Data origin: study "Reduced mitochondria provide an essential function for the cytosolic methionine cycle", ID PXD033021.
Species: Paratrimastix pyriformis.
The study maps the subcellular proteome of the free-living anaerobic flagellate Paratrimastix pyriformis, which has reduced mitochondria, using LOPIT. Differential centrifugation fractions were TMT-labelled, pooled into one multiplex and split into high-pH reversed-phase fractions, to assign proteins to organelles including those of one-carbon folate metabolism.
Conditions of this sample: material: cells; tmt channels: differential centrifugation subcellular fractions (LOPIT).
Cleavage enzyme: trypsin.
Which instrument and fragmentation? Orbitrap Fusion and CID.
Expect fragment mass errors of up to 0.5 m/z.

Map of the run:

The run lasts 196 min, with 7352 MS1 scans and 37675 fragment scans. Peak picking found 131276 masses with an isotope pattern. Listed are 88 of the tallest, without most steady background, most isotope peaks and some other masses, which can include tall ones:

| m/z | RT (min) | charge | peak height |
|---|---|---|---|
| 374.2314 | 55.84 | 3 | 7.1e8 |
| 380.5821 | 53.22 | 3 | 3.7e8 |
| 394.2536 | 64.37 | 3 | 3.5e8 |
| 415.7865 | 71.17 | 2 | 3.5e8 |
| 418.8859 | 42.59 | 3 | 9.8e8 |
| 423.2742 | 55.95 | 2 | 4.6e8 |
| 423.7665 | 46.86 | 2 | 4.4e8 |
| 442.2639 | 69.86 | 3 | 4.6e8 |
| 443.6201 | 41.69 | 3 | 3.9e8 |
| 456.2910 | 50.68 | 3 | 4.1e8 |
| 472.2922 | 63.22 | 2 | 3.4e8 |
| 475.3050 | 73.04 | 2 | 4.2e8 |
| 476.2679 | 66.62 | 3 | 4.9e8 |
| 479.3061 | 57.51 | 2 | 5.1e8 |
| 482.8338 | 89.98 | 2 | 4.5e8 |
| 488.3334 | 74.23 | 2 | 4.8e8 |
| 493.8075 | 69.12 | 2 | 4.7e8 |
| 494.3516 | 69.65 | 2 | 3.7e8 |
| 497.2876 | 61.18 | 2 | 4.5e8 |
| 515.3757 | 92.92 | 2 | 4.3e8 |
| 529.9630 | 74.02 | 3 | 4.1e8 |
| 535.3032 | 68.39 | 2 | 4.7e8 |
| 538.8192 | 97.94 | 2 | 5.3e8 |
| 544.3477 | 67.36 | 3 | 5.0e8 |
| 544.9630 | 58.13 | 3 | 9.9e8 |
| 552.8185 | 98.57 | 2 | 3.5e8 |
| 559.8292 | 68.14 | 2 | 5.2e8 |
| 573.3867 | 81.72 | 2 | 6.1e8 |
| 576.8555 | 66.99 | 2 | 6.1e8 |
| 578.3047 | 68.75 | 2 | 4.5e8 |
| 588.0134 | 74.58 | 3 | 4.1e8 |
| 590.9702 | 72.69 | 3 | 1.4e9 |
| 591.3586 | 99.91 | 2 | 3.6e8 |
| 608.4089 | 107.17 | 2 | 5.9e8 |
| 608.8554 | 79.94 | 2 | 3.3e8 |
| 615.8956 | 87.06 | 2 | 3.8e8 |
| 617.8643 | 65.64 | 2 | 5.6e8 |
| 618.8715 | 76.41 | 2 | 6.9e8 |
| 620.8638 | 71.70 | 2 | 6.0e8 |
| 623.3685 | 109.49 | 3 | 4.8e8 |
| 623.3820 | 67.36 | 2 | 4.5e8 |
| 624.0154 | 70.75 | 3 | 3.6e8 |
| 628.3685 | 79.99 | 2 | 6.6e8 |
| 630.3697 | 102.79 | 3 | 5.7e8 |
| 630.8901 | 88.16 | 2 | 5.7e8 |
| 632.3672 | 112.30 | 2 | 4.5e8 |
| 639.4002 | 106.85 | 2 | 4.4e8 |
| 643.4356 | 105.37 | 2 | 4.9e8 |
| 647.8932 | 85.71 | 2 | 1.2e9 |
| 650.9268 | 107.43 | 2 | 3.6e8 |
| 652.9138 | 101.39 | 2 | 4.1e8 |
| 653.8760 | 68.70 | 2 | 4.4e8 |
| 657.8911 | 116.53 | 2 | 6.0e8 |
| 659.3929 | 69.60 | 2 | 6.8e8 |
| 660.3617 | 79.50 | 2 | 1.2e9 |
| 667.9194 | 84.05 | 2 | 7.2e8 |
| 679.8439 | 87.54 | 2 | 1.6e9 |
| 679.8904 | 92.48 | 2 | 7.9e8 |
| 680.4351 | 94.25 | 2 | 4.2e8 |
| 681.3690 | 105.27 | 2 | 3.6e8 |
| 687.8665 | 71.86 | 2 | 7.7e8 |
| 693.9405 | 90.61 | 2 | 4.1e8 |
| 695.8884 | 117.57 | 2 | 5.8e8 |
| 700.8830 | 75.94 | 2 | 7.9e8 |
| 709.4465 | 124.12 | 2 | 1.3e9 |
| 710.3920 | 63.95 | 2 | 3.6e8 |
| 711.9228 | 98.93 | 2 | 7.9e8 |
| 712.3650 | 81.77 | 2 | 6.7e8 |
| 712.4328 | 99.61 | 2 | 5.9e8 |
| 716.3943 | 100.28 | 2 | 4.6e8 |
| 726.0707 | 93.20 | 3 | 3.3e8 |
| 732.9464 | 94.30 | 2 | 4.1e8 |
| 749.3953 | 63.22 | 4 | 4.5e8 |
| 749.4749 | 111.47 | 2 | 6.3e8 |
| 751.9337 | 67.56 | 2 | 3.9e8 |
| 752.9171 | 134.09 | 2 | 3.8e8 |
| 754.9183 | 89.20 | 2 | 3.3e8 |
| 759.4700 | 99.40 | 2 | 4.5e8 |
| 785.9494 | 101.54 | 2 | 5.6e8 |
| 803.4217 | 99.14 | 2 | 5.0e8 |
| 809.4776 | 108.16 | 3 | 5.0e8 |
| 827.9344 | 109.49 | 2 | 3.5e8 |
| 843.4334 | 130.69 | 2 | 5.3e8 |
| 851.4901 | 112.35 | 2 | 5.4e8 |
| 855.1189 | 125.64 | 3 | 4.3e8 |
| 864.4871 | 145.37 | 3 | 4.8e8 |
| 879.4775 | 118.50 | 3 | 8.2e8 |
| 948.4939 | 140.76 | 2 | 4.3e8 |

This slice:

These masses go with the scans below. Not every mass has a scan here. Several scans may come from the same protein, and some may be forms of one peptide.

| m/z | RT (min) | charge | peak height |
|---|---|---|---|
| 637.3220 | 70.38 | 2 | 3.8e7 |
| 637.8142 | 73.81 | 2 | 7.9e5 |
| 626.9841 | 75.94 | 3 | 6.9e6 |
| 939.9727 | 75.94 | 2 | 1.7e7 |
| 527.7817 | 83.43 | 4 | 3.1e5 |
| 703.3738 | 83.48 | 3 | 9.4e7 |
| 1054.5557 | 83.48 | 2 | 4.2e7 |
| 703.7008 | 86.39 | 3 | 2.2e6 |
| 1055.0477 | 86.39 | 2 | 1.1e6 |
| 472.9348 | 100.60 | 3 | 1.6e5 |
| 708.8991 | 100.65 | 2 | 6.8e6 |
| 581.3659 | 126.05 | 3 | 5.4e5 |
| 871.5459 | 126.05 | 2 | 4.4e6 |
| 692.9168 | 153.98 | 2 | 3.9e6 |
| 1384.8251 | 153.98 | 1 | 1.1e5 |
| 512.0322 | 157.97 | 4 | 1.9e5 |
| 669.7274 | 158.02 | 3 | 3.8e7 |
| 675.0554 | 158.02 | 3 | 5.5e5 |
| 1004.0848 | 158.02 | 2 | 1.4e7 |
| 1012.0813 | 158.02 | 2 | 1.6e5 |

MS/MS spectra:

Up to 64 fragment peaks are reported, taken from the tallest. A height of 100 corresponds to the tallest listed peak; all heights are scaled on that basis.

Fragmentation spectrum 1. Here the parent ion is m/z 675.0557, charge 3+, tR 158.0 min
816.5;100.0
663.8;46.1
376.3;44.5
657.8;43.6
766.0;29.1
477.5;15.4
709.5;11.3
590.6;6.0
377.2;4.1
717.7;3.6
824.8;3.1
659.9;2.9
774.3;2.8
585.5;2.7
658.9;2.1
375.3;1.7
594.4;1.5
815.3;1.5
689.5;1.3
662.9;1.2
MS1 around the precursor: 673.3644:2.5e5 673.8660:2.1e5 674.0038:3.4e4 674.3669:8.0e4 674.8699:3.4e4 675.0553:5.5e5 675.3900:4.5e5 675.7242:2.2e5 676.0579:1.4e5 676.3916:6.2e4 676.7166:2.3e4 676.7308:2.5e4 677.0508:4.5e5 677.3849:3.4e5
Explained peaks:
376.3: y(1) +K[+229.1629]
477.5: y(2) +T
590.6: y(3) +L
717.7: b(11)^2+
774.3: b(12)^2+ +L
824.8: b(13)^2+ +T
585.5: b(9)-H2O^2+
377.2: y(1) 13C
Top candidate: [+229.1629]-LFAPEELSAM[+15.9949]VLTK[+229.1629], probable, 90%

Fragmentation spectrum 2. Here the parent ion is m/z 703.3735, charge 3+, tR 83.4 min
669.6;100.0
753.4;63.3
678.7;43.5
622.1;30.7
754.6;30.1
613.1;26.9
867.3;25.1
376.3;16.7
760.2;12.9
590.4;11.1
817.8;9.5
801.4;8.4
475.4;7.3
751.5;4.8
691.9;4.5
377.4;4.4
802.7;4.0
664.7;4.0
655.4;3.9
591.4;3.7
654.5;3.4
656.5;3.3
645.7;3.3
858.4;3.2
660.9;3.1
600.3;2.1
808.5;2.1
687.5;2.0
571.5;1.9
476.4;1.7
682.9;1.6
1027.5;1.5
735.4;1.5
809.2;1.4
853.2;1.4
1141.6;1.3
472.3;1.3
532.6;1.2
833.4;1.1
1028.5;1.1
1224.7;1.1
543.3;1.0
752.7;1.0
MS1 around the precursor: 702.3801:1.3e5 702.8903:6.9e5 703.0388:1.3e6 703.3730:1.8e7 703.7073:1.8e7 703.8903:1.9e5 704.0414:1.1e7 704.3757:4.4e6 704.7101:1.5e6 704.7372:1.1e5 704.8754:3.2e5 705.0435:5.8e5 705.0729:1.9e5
Explained peaks:
376.3: y(1) +K[+229.1629]
475.4: y(2) +V
590.4: y(3) +D
753.4: y(4) +Y
654.5: y(9)^2+
472.3: b(2) +[+229.1629]-NQ
600.3: b(4) +AG
801.4: b(6) +SN
1027.5: b(8) +PE
1141.6: b(9) +N
622.1: b(10)^2+ +T
678.7: b(11)^2+ +I
760.2: b(12)^2+ +Y
817.8: b(13)^2+ +D
867.3: b(14)^2+ +V
613.1: b(10)-H2O^2+
669.6: b(11)-H2O^2+
808.5: b(13)-H2O^2+
476.4: y(2) 13C
591.4: y(3) 13C
754.6: y(4) 13C
1028.5: b(8) 13C
Top candidate: [+229.1629]-NQAGSNPENTIYDVK[+229.1629], secure, 99%

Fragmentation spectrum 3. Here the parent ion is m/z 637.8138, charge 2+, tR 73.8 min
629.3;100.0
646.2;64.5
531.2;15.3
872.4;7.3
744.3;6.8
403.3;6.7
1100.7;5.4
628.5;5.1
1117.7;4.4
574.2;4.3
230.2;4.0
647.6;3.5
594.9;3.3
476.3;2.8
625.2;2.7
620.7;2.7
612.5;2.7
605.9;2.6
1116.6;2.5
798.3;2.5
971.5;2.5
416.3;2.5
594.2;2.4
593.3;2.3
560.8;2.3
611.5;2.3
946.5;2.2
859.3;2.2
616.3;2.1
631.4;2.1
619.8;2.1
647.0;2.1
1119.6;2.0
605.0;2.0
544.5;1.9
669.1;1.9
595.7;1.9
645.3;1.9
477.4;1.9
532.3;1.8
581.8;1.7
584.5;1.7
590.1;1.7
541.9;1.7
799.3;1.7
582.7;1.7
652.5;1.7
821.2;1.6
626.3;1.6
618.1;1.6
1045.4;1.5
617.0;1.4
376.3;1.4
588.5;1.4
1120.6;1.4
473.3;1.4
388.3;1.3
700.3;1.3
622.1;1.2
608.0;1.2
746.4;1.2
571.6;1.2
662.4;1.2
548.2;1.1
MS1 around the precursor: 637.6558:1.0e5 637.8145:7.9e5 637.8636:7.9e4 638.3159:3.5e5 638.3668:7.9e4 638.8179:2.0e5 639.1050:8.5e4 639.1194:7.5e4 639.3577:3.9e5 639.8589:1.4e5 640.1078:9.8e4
Explained peaks:
403.3: y(3) +VQ[+0.9840]R
629.3: y(5) +PE
744.3: y(6) +D
416.3: b(1) +[+229.1629]-W
531.2: b(2) +D
646.2: b(3) +D
872.4: b(5) +PE
971.5: b(6) +V
1100.7: b(7) +Q[+0.9840]
Top candidate: [+229.1629]-WDDPEVQ[+0.9840]R, secure, 99%

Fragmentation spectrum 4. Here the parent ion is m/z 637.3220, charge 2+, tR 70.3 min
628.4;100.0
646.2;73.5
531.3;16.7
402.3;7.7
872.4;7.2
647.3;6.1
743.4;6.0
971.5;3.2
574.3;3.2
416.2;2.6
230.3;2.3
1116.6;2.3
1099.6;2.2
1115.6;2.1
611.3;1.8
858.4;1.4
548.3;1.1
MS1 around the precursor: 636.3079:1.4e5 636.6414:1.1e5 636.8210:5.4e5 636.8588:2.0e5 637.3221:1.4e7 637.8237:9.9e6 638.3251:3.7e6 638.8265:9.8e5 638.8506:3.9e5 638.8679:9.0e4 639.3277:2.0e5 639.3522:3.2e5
Against scan 3, the neutral mass is about 0.98 Da lighter. Shared peaks include scan 3's b(1), b(3), b(5) and b(6).
Explained peaks:
402.3: y(3) +VQR
858.4: y(7)
416.2: b(1) +[+229.1629]-W
646.2: b(3) +DD
872.4: b(5) +PE
971.5: b(6) +V
1099.6: b(7) +Q
611.3: y(5)-NH3
531.3: b(2) or y(4)
647.3: b(3) 13C
Top candidate: [+229.1629]-WDDPEVQR, secure, 99%

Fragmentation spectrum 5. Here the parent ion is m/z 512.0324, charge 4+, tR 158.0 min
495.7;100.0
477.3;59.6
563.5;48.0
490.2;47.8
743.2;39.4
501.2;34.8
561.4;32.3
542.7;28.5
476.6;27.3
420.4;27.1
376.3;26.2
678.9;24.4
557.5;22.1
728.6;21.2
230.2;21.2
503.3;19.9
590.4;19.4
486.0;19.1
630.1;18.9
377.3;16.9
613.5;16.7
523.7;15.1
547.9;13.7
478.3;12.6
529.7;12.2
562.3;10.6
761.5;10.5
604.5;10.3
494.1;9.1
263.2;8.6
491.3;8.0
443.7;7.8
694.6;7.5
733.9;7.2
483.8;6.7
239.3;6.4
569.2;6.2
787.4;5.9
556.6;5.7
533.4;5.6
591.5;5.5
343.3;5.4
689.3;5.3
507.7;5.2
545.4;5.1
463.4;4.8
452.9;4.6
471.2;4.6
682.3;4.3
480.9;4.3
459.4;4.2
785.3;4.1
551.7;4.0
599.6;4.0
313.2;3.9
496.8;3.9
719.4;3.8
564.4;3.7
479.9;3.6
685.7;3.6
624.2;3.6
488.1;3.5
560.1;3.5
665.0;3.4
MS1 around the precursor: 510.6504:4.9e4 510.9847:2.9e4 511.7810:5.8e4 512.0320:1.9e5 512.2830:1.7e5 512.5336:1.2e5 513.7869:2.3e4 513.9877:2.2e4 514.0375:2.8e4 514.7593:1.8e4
Compared with scan 1, the neutral mass is about 21.96 Da heavier. The peaks in common include that scan's y(1), y(2) and y(3). Moved by the same mass, divided by the ion's charge: scan 1's b(11)^2+ to 728.6.
Explained peaks:
376.3: y(1) +K[+229.1629]
477.3: y(2) +T
590.4: y(3) +L
490.2: y(7)^2+
630.1: y(9)^2+ +E[+37.9469]L
743.2: y(11)^2+ +PE
343.3: b(1) +[+229.1629]-L
561.4: b(3) +FA
787.4: b(5) +PE
613.5: b(9)^2+
678.9: b(10)^2+ +M
728.6: b(11)^2+ +V
459.4: y(2)-H2O
604.5: b(9)-H2O^2+
533.4: a(3)
478.3: y(2) 13C
562.3: b(3) 13C
591.5: y(3) 13C
Top candidate: [+229.1629]-LFAPEELSAMVLTK[+229.1629] with a calcium ion in place of two protons (+37.947 Da) (unlocalised), probable, 90%

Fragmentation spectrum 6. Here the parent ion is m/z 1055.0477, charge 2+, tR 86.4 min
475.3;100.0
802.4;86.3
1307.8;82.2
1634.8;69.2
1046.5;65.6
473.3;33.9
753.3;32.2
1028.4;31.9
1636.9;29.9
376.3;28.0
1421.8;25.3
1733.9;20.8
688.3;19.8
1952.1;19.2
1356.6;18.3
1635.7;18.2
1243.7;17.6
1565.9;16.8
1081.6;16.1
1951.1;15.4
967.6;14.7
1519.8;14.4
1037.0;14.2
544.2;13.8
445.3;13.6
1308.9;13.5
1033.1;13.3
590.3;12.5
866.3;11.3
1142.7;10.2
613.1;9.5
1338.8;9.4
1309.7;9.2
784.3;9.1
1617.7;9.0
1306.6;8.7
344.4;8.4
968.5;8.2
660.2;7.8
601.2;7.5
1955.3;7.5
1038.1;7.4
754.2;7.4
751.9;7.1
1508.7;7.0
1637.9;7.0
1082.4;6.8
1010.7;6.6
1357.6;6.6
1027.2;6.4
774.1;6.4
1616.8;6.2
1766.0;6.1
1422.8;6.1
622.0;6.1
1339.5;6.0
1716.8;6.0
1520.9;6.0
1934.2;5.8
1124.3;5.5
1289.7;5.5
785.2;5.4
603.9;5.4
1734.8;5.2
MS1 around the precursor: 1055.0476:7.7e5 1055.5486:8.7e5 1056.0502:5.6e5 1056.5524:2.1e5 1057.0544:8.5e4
Relative to scan 2, the neutral mass is about 0.98 Da heavier. The peaks in common include that scan's y(1), y(2), y(3) and y(4).
Explained peaks:
376.3: y(1) +K[+229.1629]
475.3: y(2) +V
590.3: y(3) +D
753.3: y(4) +Y
967.6: y(6) +TI
1081.6: y(7) +N
1307.8: y(9) +PE
1421.8: y(10) +N
1508.7: y(11) +S
1565.9: y(12) +G
1636.9: y(13) +A
1766.0: y(14) +Q[+0.9840]
344.4: b(1) +[+229.1629]-N
473.3: b(2) +Q[+0.9840]
544.2: b(3) +A
601.2: b(4) +G
688.3: b(5) +S
802.4: b(6) +N
1028.4: b(8) +PE
1142.7: b(9) +N
1243.7: b(10) +T
1356.6: b(11) +I
1519.8: b(12) +Y
1634.8: b(13) +D
1733.9: b(14) +V
1289.7: y(9)-H2O
1338.8: b(11)-H2O
1339.5: b(11)-NH3
1616.8: b(13)-H2O
1617.7: b(13)-NH3
1716.8: b(14)-NH3
445.3: a(2)
660.2: a(5)
1046.5: precursor-H2O^2+
754.2: y(4) 13C
968.5: y(6) 13C
1082.4: y(7) 13C
1308.9: y(9) 13C
1357.6: b(11) 13C
1422.8: y(10) 13C
1520.9: b(12) 13C
1635.7: b(13) 13C
1637.9: y(13) 13C
1734.8: b(14) 13C
Top candidate: [+229.1629]-NQ[+0.9840]AGSNPENTIYDVK[+229.1629], probable, 95%

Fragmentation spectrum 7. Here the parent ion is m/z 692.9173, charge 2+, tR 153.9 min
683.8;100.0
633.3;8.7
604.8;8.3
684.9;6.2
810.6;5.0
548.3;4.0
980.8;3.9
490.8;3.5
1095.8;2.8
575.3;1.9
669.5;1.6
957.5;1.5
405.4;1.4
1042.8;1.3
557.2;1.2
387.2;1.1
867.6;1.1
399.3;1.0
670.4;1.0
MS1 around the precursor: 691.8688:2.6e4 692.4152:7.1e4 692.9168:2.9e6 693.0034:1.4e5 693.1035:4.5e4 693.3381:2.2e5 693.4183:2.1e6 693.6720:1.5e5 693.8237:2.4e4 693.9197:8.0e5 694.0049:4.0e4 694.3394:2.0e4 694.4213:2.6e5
Explained peaks:
405.4: y(4)
810.6: b(6)
867.6: b(7) +G
980.8: b(8) +I
1095.8: b(9) +D
683.8: precursor-H2O^2+
Top candidate: [+229.1629]-ITGPVIGIDLGT, probable, 90%

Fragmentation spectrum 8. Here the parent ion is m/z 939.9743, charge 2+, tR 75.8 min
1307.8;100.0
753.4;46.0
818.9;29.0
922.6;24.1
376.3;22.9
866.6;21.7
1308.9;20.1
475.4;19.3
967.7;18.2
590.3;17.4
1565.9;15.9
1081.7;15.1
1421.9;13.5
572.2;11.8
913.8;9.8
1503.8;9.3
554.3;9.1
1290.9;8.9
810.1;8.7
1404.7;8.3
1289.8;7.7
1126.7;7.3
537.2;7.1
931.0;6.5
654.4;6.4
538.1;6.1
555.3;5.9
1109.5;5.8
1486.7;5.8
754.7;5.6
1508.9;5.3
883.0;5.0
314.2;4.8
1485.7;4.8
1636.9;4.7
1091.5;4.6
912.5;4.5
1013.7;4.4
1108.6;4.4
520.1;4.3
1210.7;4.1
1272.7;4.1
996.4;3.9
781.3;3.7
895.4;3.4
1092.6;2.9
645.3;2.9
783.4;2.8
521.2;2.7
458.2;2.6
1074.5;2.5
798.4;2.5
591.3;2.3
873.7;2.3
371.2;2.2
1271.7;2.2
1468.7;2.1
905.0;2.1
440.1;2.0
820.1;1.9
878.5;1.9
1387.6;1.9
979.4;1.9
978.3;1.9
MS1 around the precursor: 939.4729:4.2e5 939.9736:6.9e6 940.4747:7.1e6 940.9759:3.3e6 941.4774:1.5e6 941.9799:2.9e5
Compared with scan 2, the neutral mass is about 229.16 Da lighter. Shared peaks include that scan's y(1), y(2), y(3), y(4) and y(9)^2+. Moved by the same mass: scan 2's b(4) to 371.2, b(6) to 572.2, b(8) to 798.4, b(9) to 912.5.
Explained peaks:
376.3: y(1) +K[+229.1629]
475.4: y(2) +V
590.3: y(3) +D
753.4: y(4) +Y
866.6: y(5) +I
967.7: y(6) +T
1081.7: y(7) +N
1210.7: y(8) +E
1307.8: y(9) +P
654.4: y(9)^2+
1421.9: y(10) +N
1508.9: y(11) +S
1565.9: y(12) +G
783.4: y(12)^2+
1636.9: y(13) +A
818.9: y(13)^2+
883.0: y(14)^2+ +Q
314.2: b(3) +NQA
371.2: b(4) +G
458.2: b(5) +S
572.2: b(6) +N
798.4: b(8) +PE
912.5: b(9) +N
1013.7: b(10) +T
1126.7: b(11) +I
1404.7: b(13) +YD
1503.8: b(14) +V
810.1: y(13)-H2O^2+
554.3: b(6)-H2O
895.4: b(9)-NH3
996.4: b(10)-NH3
1108.6: b(11)-H2O
1109.5: b(11)-NH3
1271.7: b(12)-H2O
1272.7: b(12)-NH3
1387.6: b(13)-NH3
1485.7: b(14)-H2O
1486.7: b(14)-NH3
931.0: precursor-H2O^2+
591.3: y(3) 13C
1308.9: y(9) 13C
Top candidate: NQAGSNPENTIYDVK[+229.1629], secure, 99%

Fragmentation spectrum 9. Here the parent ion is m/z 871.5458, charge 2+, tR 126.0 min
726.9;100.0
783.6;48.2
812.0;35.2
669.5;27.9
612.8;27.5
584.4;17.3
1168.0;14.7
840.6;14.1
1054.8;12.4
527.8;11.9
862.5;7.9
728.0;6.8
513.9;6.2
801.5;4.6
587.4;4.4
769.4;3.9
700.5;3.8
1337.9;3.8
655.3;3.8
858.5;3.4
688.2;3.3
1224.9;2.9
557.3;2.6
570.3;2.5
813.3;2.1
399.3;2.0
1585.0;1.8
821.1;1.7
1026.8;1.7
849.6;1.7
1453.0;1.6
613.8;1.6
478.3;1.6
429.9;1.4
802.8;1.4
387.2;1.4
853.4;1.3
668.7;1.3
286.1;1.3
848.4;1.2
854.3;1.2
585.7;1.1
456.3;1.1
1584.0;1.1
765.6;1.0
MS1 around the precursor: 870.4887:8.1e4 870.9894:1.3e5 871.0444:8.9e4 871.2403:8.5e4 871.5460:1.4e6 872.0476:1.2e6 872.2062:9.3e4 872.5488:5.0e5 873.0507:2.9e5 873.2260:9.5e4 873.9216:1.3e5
Compared with scan 7, the neutral mass is about 357.26 Da heavier. Shifted by that mass: that scan's b(6) to 1168.0 (b(7) here), b(7) to 1224.9 (b(8) here), b(8) to 1337.9 (b(9) here).
Explained peaks:
688.2: y(7)
587.4: b(1) +[+229.1629]-K[+229.1629]
700.5: b(2) +I
801.5: b(3) +T
858.5: b(4) +G
1054.8: b(6) +PV
527.8: b(6)^2+
1168.0: b(7) +I
584.4: b(7)^2+
1224.9: b(8) +G
612.8: b(8)^2+
1337.9: b(9) +I
669.5: b(9)^2+
726.9: b(10)^2+ +D
812.0: b(12)^2+ +LG
557.3: y(6)-H2O
769.4: y(8)-H2O
840.6: b(4)-H2O
783.6: b(3)-H2O or b(11)^2+
862.5: precursor-H2O^2+
Top candidate: [+229.1629]-K[+229.1629]ITGPVIGIDLGT, secure, 99%

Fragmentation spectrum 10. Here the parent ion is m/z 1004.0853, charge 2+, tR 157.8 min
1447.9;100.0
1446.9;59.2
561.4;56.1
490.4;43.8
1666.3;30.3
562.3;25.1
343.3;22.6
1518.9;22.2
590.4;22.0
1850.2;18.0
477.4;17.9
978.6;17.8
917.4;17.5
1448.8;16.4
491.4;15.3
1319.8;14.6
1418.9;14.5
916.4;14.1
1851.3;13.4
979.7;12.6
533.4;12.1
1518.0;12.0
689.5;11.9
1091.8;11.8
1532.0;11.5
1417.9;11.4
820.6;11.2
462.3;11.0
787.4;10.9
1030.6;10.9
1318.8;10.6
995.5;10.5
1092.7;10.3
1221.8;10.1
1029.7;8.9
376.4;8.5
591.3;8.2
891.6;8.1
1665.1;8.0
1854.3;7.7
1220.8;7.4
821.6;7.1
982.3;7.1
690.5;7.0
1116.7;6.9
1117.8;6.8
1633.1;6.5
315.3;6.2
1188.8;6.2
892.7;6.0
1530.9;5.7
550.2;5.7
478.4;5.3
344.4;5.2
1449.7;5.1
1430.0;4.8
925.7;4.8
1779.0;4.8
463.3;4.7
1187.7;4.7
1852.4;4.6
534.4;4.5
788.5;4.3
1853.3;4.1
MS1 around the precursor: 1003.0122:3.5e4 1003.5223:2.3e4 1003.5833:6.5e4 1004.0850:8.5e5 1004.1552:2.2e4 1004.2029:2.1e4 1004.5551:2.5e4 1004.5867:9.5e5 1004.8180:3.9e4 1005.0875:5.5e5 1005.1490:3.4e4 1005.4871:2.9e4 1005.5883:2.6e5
Compared with scan 1, this peptide measures about 15.99 Da lighter. Shared peaks include scan 1's y(1), y(2) and y(3).
Explained peaks:
376.4: y(1) +K[+229.1629]
477.4: y(2) +T
590.4: y(3) +L
689.5: y(4) +V
820.6: y(5) +M
891.6: y(6) +A
978.6: y(7) +S
1091.8: y(8) +L
1220.8: y(9) +E
1446.9: y(11) +PE
1518.0: y(12) +A
1665.1: y(13) +F
343.3: b(1) +[+229.1629]-L
490.4: b(2) +F
561.4: b(3) +A
787.4: b(5) +PE
1029.7: b(7) +EL
1116.7: b(8) +S
1187.7: b(9) +A
1318.8: b(10) +M
1417.9: b(11) +V
1530.9: b(12) +L
315.3: a(1)
462.3: a(2)
533.4: a(3)
478.4: y(2) 13C
491.4: b(2) 13C
562.3: b(3) 13C
591.3: y(3) 13C
788.5: b(5) 13C
821.6: y(5) 13C
892.7: y(6) 13C
979.7: y(7) 13C
1092.7: y(8) 13C
Top candidate: [+229.1629]-LFAPEELSAMVLTK[+229.1629], secure, 99%

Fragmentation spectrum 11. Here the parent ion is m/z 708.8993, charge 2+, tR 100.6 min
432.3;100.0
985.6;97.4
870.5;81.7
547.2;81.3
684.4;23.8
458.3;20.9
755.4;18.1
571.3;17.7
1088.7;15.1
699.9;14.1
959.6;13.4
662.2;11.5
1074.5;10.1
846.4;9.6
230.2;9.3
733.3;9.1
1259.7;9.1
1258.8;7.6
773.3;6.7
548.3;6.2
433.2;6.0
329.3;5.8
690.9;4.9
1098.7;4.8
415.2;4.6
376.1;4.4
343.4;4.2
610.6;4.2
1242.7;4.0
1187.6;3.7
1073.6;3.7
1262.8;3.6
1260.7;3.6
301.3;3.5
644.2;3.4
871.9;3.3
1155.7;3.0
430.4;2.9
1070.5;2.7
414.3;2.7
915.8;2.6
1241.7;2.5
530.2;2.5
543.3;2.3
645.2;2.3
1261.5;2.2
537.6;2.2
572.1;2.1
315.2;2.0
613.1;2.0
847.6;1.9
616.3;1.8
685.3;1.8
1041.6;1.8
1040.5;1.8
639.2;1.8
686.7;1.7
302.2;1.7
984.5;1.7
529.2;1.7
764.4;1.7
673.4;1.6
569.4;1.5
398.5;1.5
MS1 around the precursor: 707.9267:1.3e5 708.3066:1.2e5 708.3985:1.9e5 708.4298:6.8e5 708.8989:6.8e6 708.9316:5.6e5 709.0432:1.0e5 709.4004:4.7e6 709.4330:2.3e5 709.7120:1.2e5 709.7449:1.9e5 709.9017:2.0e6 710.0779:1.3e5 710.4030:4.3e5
Explained peaks:
432.3: y(4)
547.2: y(5) +D
662.2: y(6) +N[+0.9840]
733.3: y(7) +A
846.4: y(8) +I
959.6: y(9) +I
1088.7: y(10) +E
329.3: b(1) +[+229.1629]-V
458.3: b(2) +E
571.3: b(3) +I
684.4: b(4) +I
755.4: b(5) +A
870.5: b(6) +N[+0.9840]
985.6: b(7) +D
1098.7: b(8) +L
1155.7: b(9) +G
1242.7: b(10) +S
414.3: y(4)-H2O
530.2: y(5)-NH3
644.2: y(6)-H2O
301.3: a(1)
430.4: a(2)
543.3: a(3)
699.9: precursor-H2O^2+
433.2: y(4) 13C
548.3: y(5) 13C
572.1: b(3) 13C
685.3: b(4) 13C
847.6: y(8) 13C
Top candidate: [+229.1629]-VEIIAN[+0.9840]DLGSR, secure, 99%

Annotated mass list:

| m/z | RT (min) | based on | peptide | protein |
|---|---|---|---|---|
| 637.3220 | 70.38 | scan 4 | [+229.1629]-WDDPEVQR | Luminal-binding protein 4 (A0ABQ8UTB7) |
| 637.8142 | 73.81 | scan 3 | [+229.1629]-WDDPEVQ[+0.9840]R | Luminal-binding protein 4 (A0ABQ8UTB7) |
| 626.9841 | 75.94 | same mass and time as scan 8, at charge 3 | NQAGSNPENTIYDVK[+229.1629] | Luminal-binding protein 4 (A0ABQ8UTB7) |
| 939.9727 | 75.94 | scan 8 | NQAGSNPENTIYDVK[+229.1629] | Luminal-binding protein 4 (A0ABQ8UTB7) |
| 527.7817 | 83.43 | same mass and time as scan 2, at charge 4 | [+229.1629]-NQAGSNPENTIYDVK[+229.1629] | Luminal-binding protein 4 (A0ABQ8UTB7) |
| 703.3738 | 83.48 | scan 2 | [+229.1629]-NQAGSNPENTIYDVK[+229.1629] | Luminal-binding protein 4 (A0ABQ8UTB7) |
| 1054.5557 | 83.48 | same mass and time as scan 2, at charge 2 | [+229.1629]-NQAGSNPENTIYDVK[+229.1629] | Luminal-binding protein 4 (A0ABQ8UTB7) |
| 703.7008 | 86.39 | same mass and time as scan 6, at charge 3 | [+229.1629]-NQ[+0.9840]AGSNPENTIYDVK[+229.1629] | Luminal-binding protein 4 (A0ABQ8UTB7) |
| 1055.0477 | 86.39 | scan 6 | [+229.1629]-NQ[+0.9840]AGSNPENTIYDVK[+229.1629] | Luminal-binding protein 4 (A0ABQ8UTB7) |
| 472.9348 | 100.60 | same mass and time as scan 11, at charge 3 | [+229.1629]-VEIIAN[+0.9840]DLGSR | Luminal-binding protein 4 (A0ABQ8UTB7) |
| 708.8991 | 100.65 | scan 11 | [+229.1629]-VEIIAN[+0.9840]DLGSR | Luminal-binding protein 4 (A0ABQ8UTB7) |
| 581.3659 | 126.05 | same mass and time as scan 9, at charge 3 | [+229.1629]-K[+229.1629]ITGPVIGIDLGT | Luminal-binding protein 4 (A0ABQ8UTB7) |
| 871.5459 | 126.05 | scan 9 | [+229.1629]-K[+229.1629]ITGPVIGIDLGT | Luminal-binding protein 4 (A0ABQ8UTB7) |
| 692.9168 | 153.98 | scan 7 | [+229.1629]-ITGPVIGIDLGT | Luminal-binding protein 4 (A0ABQ8UTB7) |
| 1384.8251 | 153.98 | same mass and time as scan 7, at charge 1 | [+229.1629]-ITGPVIGIDLGT | Luminal-binding protein 4 (A0ABQ8UTB7) |
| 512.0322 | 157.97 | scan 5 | [+229.1629]-LFAPEELSAMVLTK[+229.1629] with a calcium ion in place of two protons (+37.947 Da); the site is not settled | Luminal-binding protein 4 (A0ABQ8UTB7) |
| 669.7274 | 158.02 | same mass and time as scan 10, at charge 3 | [+229.1629]-LFAPEELSAMVLTK[+229.1629] | Luminal-binding protein 4 (A0ABQ8UTB7) |
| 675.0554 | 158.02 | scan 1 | [+229.1629]-LFAPEELSAM[+15.9949]VLTK[+229.1629] | Luminal-binding protein 4 (A0ABQ8UTB7) |
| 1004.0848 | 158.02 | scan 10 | [+229.1629]-LFAPEELSAMVLTK[+229.1629] | Luminal-binding protein 4 (A0ABQ8UTB7) |
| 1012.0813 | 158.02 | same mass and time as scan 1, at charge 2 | [+229.1629]-LFAPEELSAM[+15.9949]VLTK[+229.1629] | Luminal-binding protein 4 (A0ABQ8UTB7) |

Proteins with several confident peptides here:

- Scans 1, 2, 3, 4, 5, 6, 7, 8, 9, 10 and 11: 6 peptides of Luminal-binding protein 4 (PAPYR_3039, A0ABQ8UTB7). These scans cover residues 131-143, 156-166, 188-202, 209-216 and 244-257 of its 764 residues.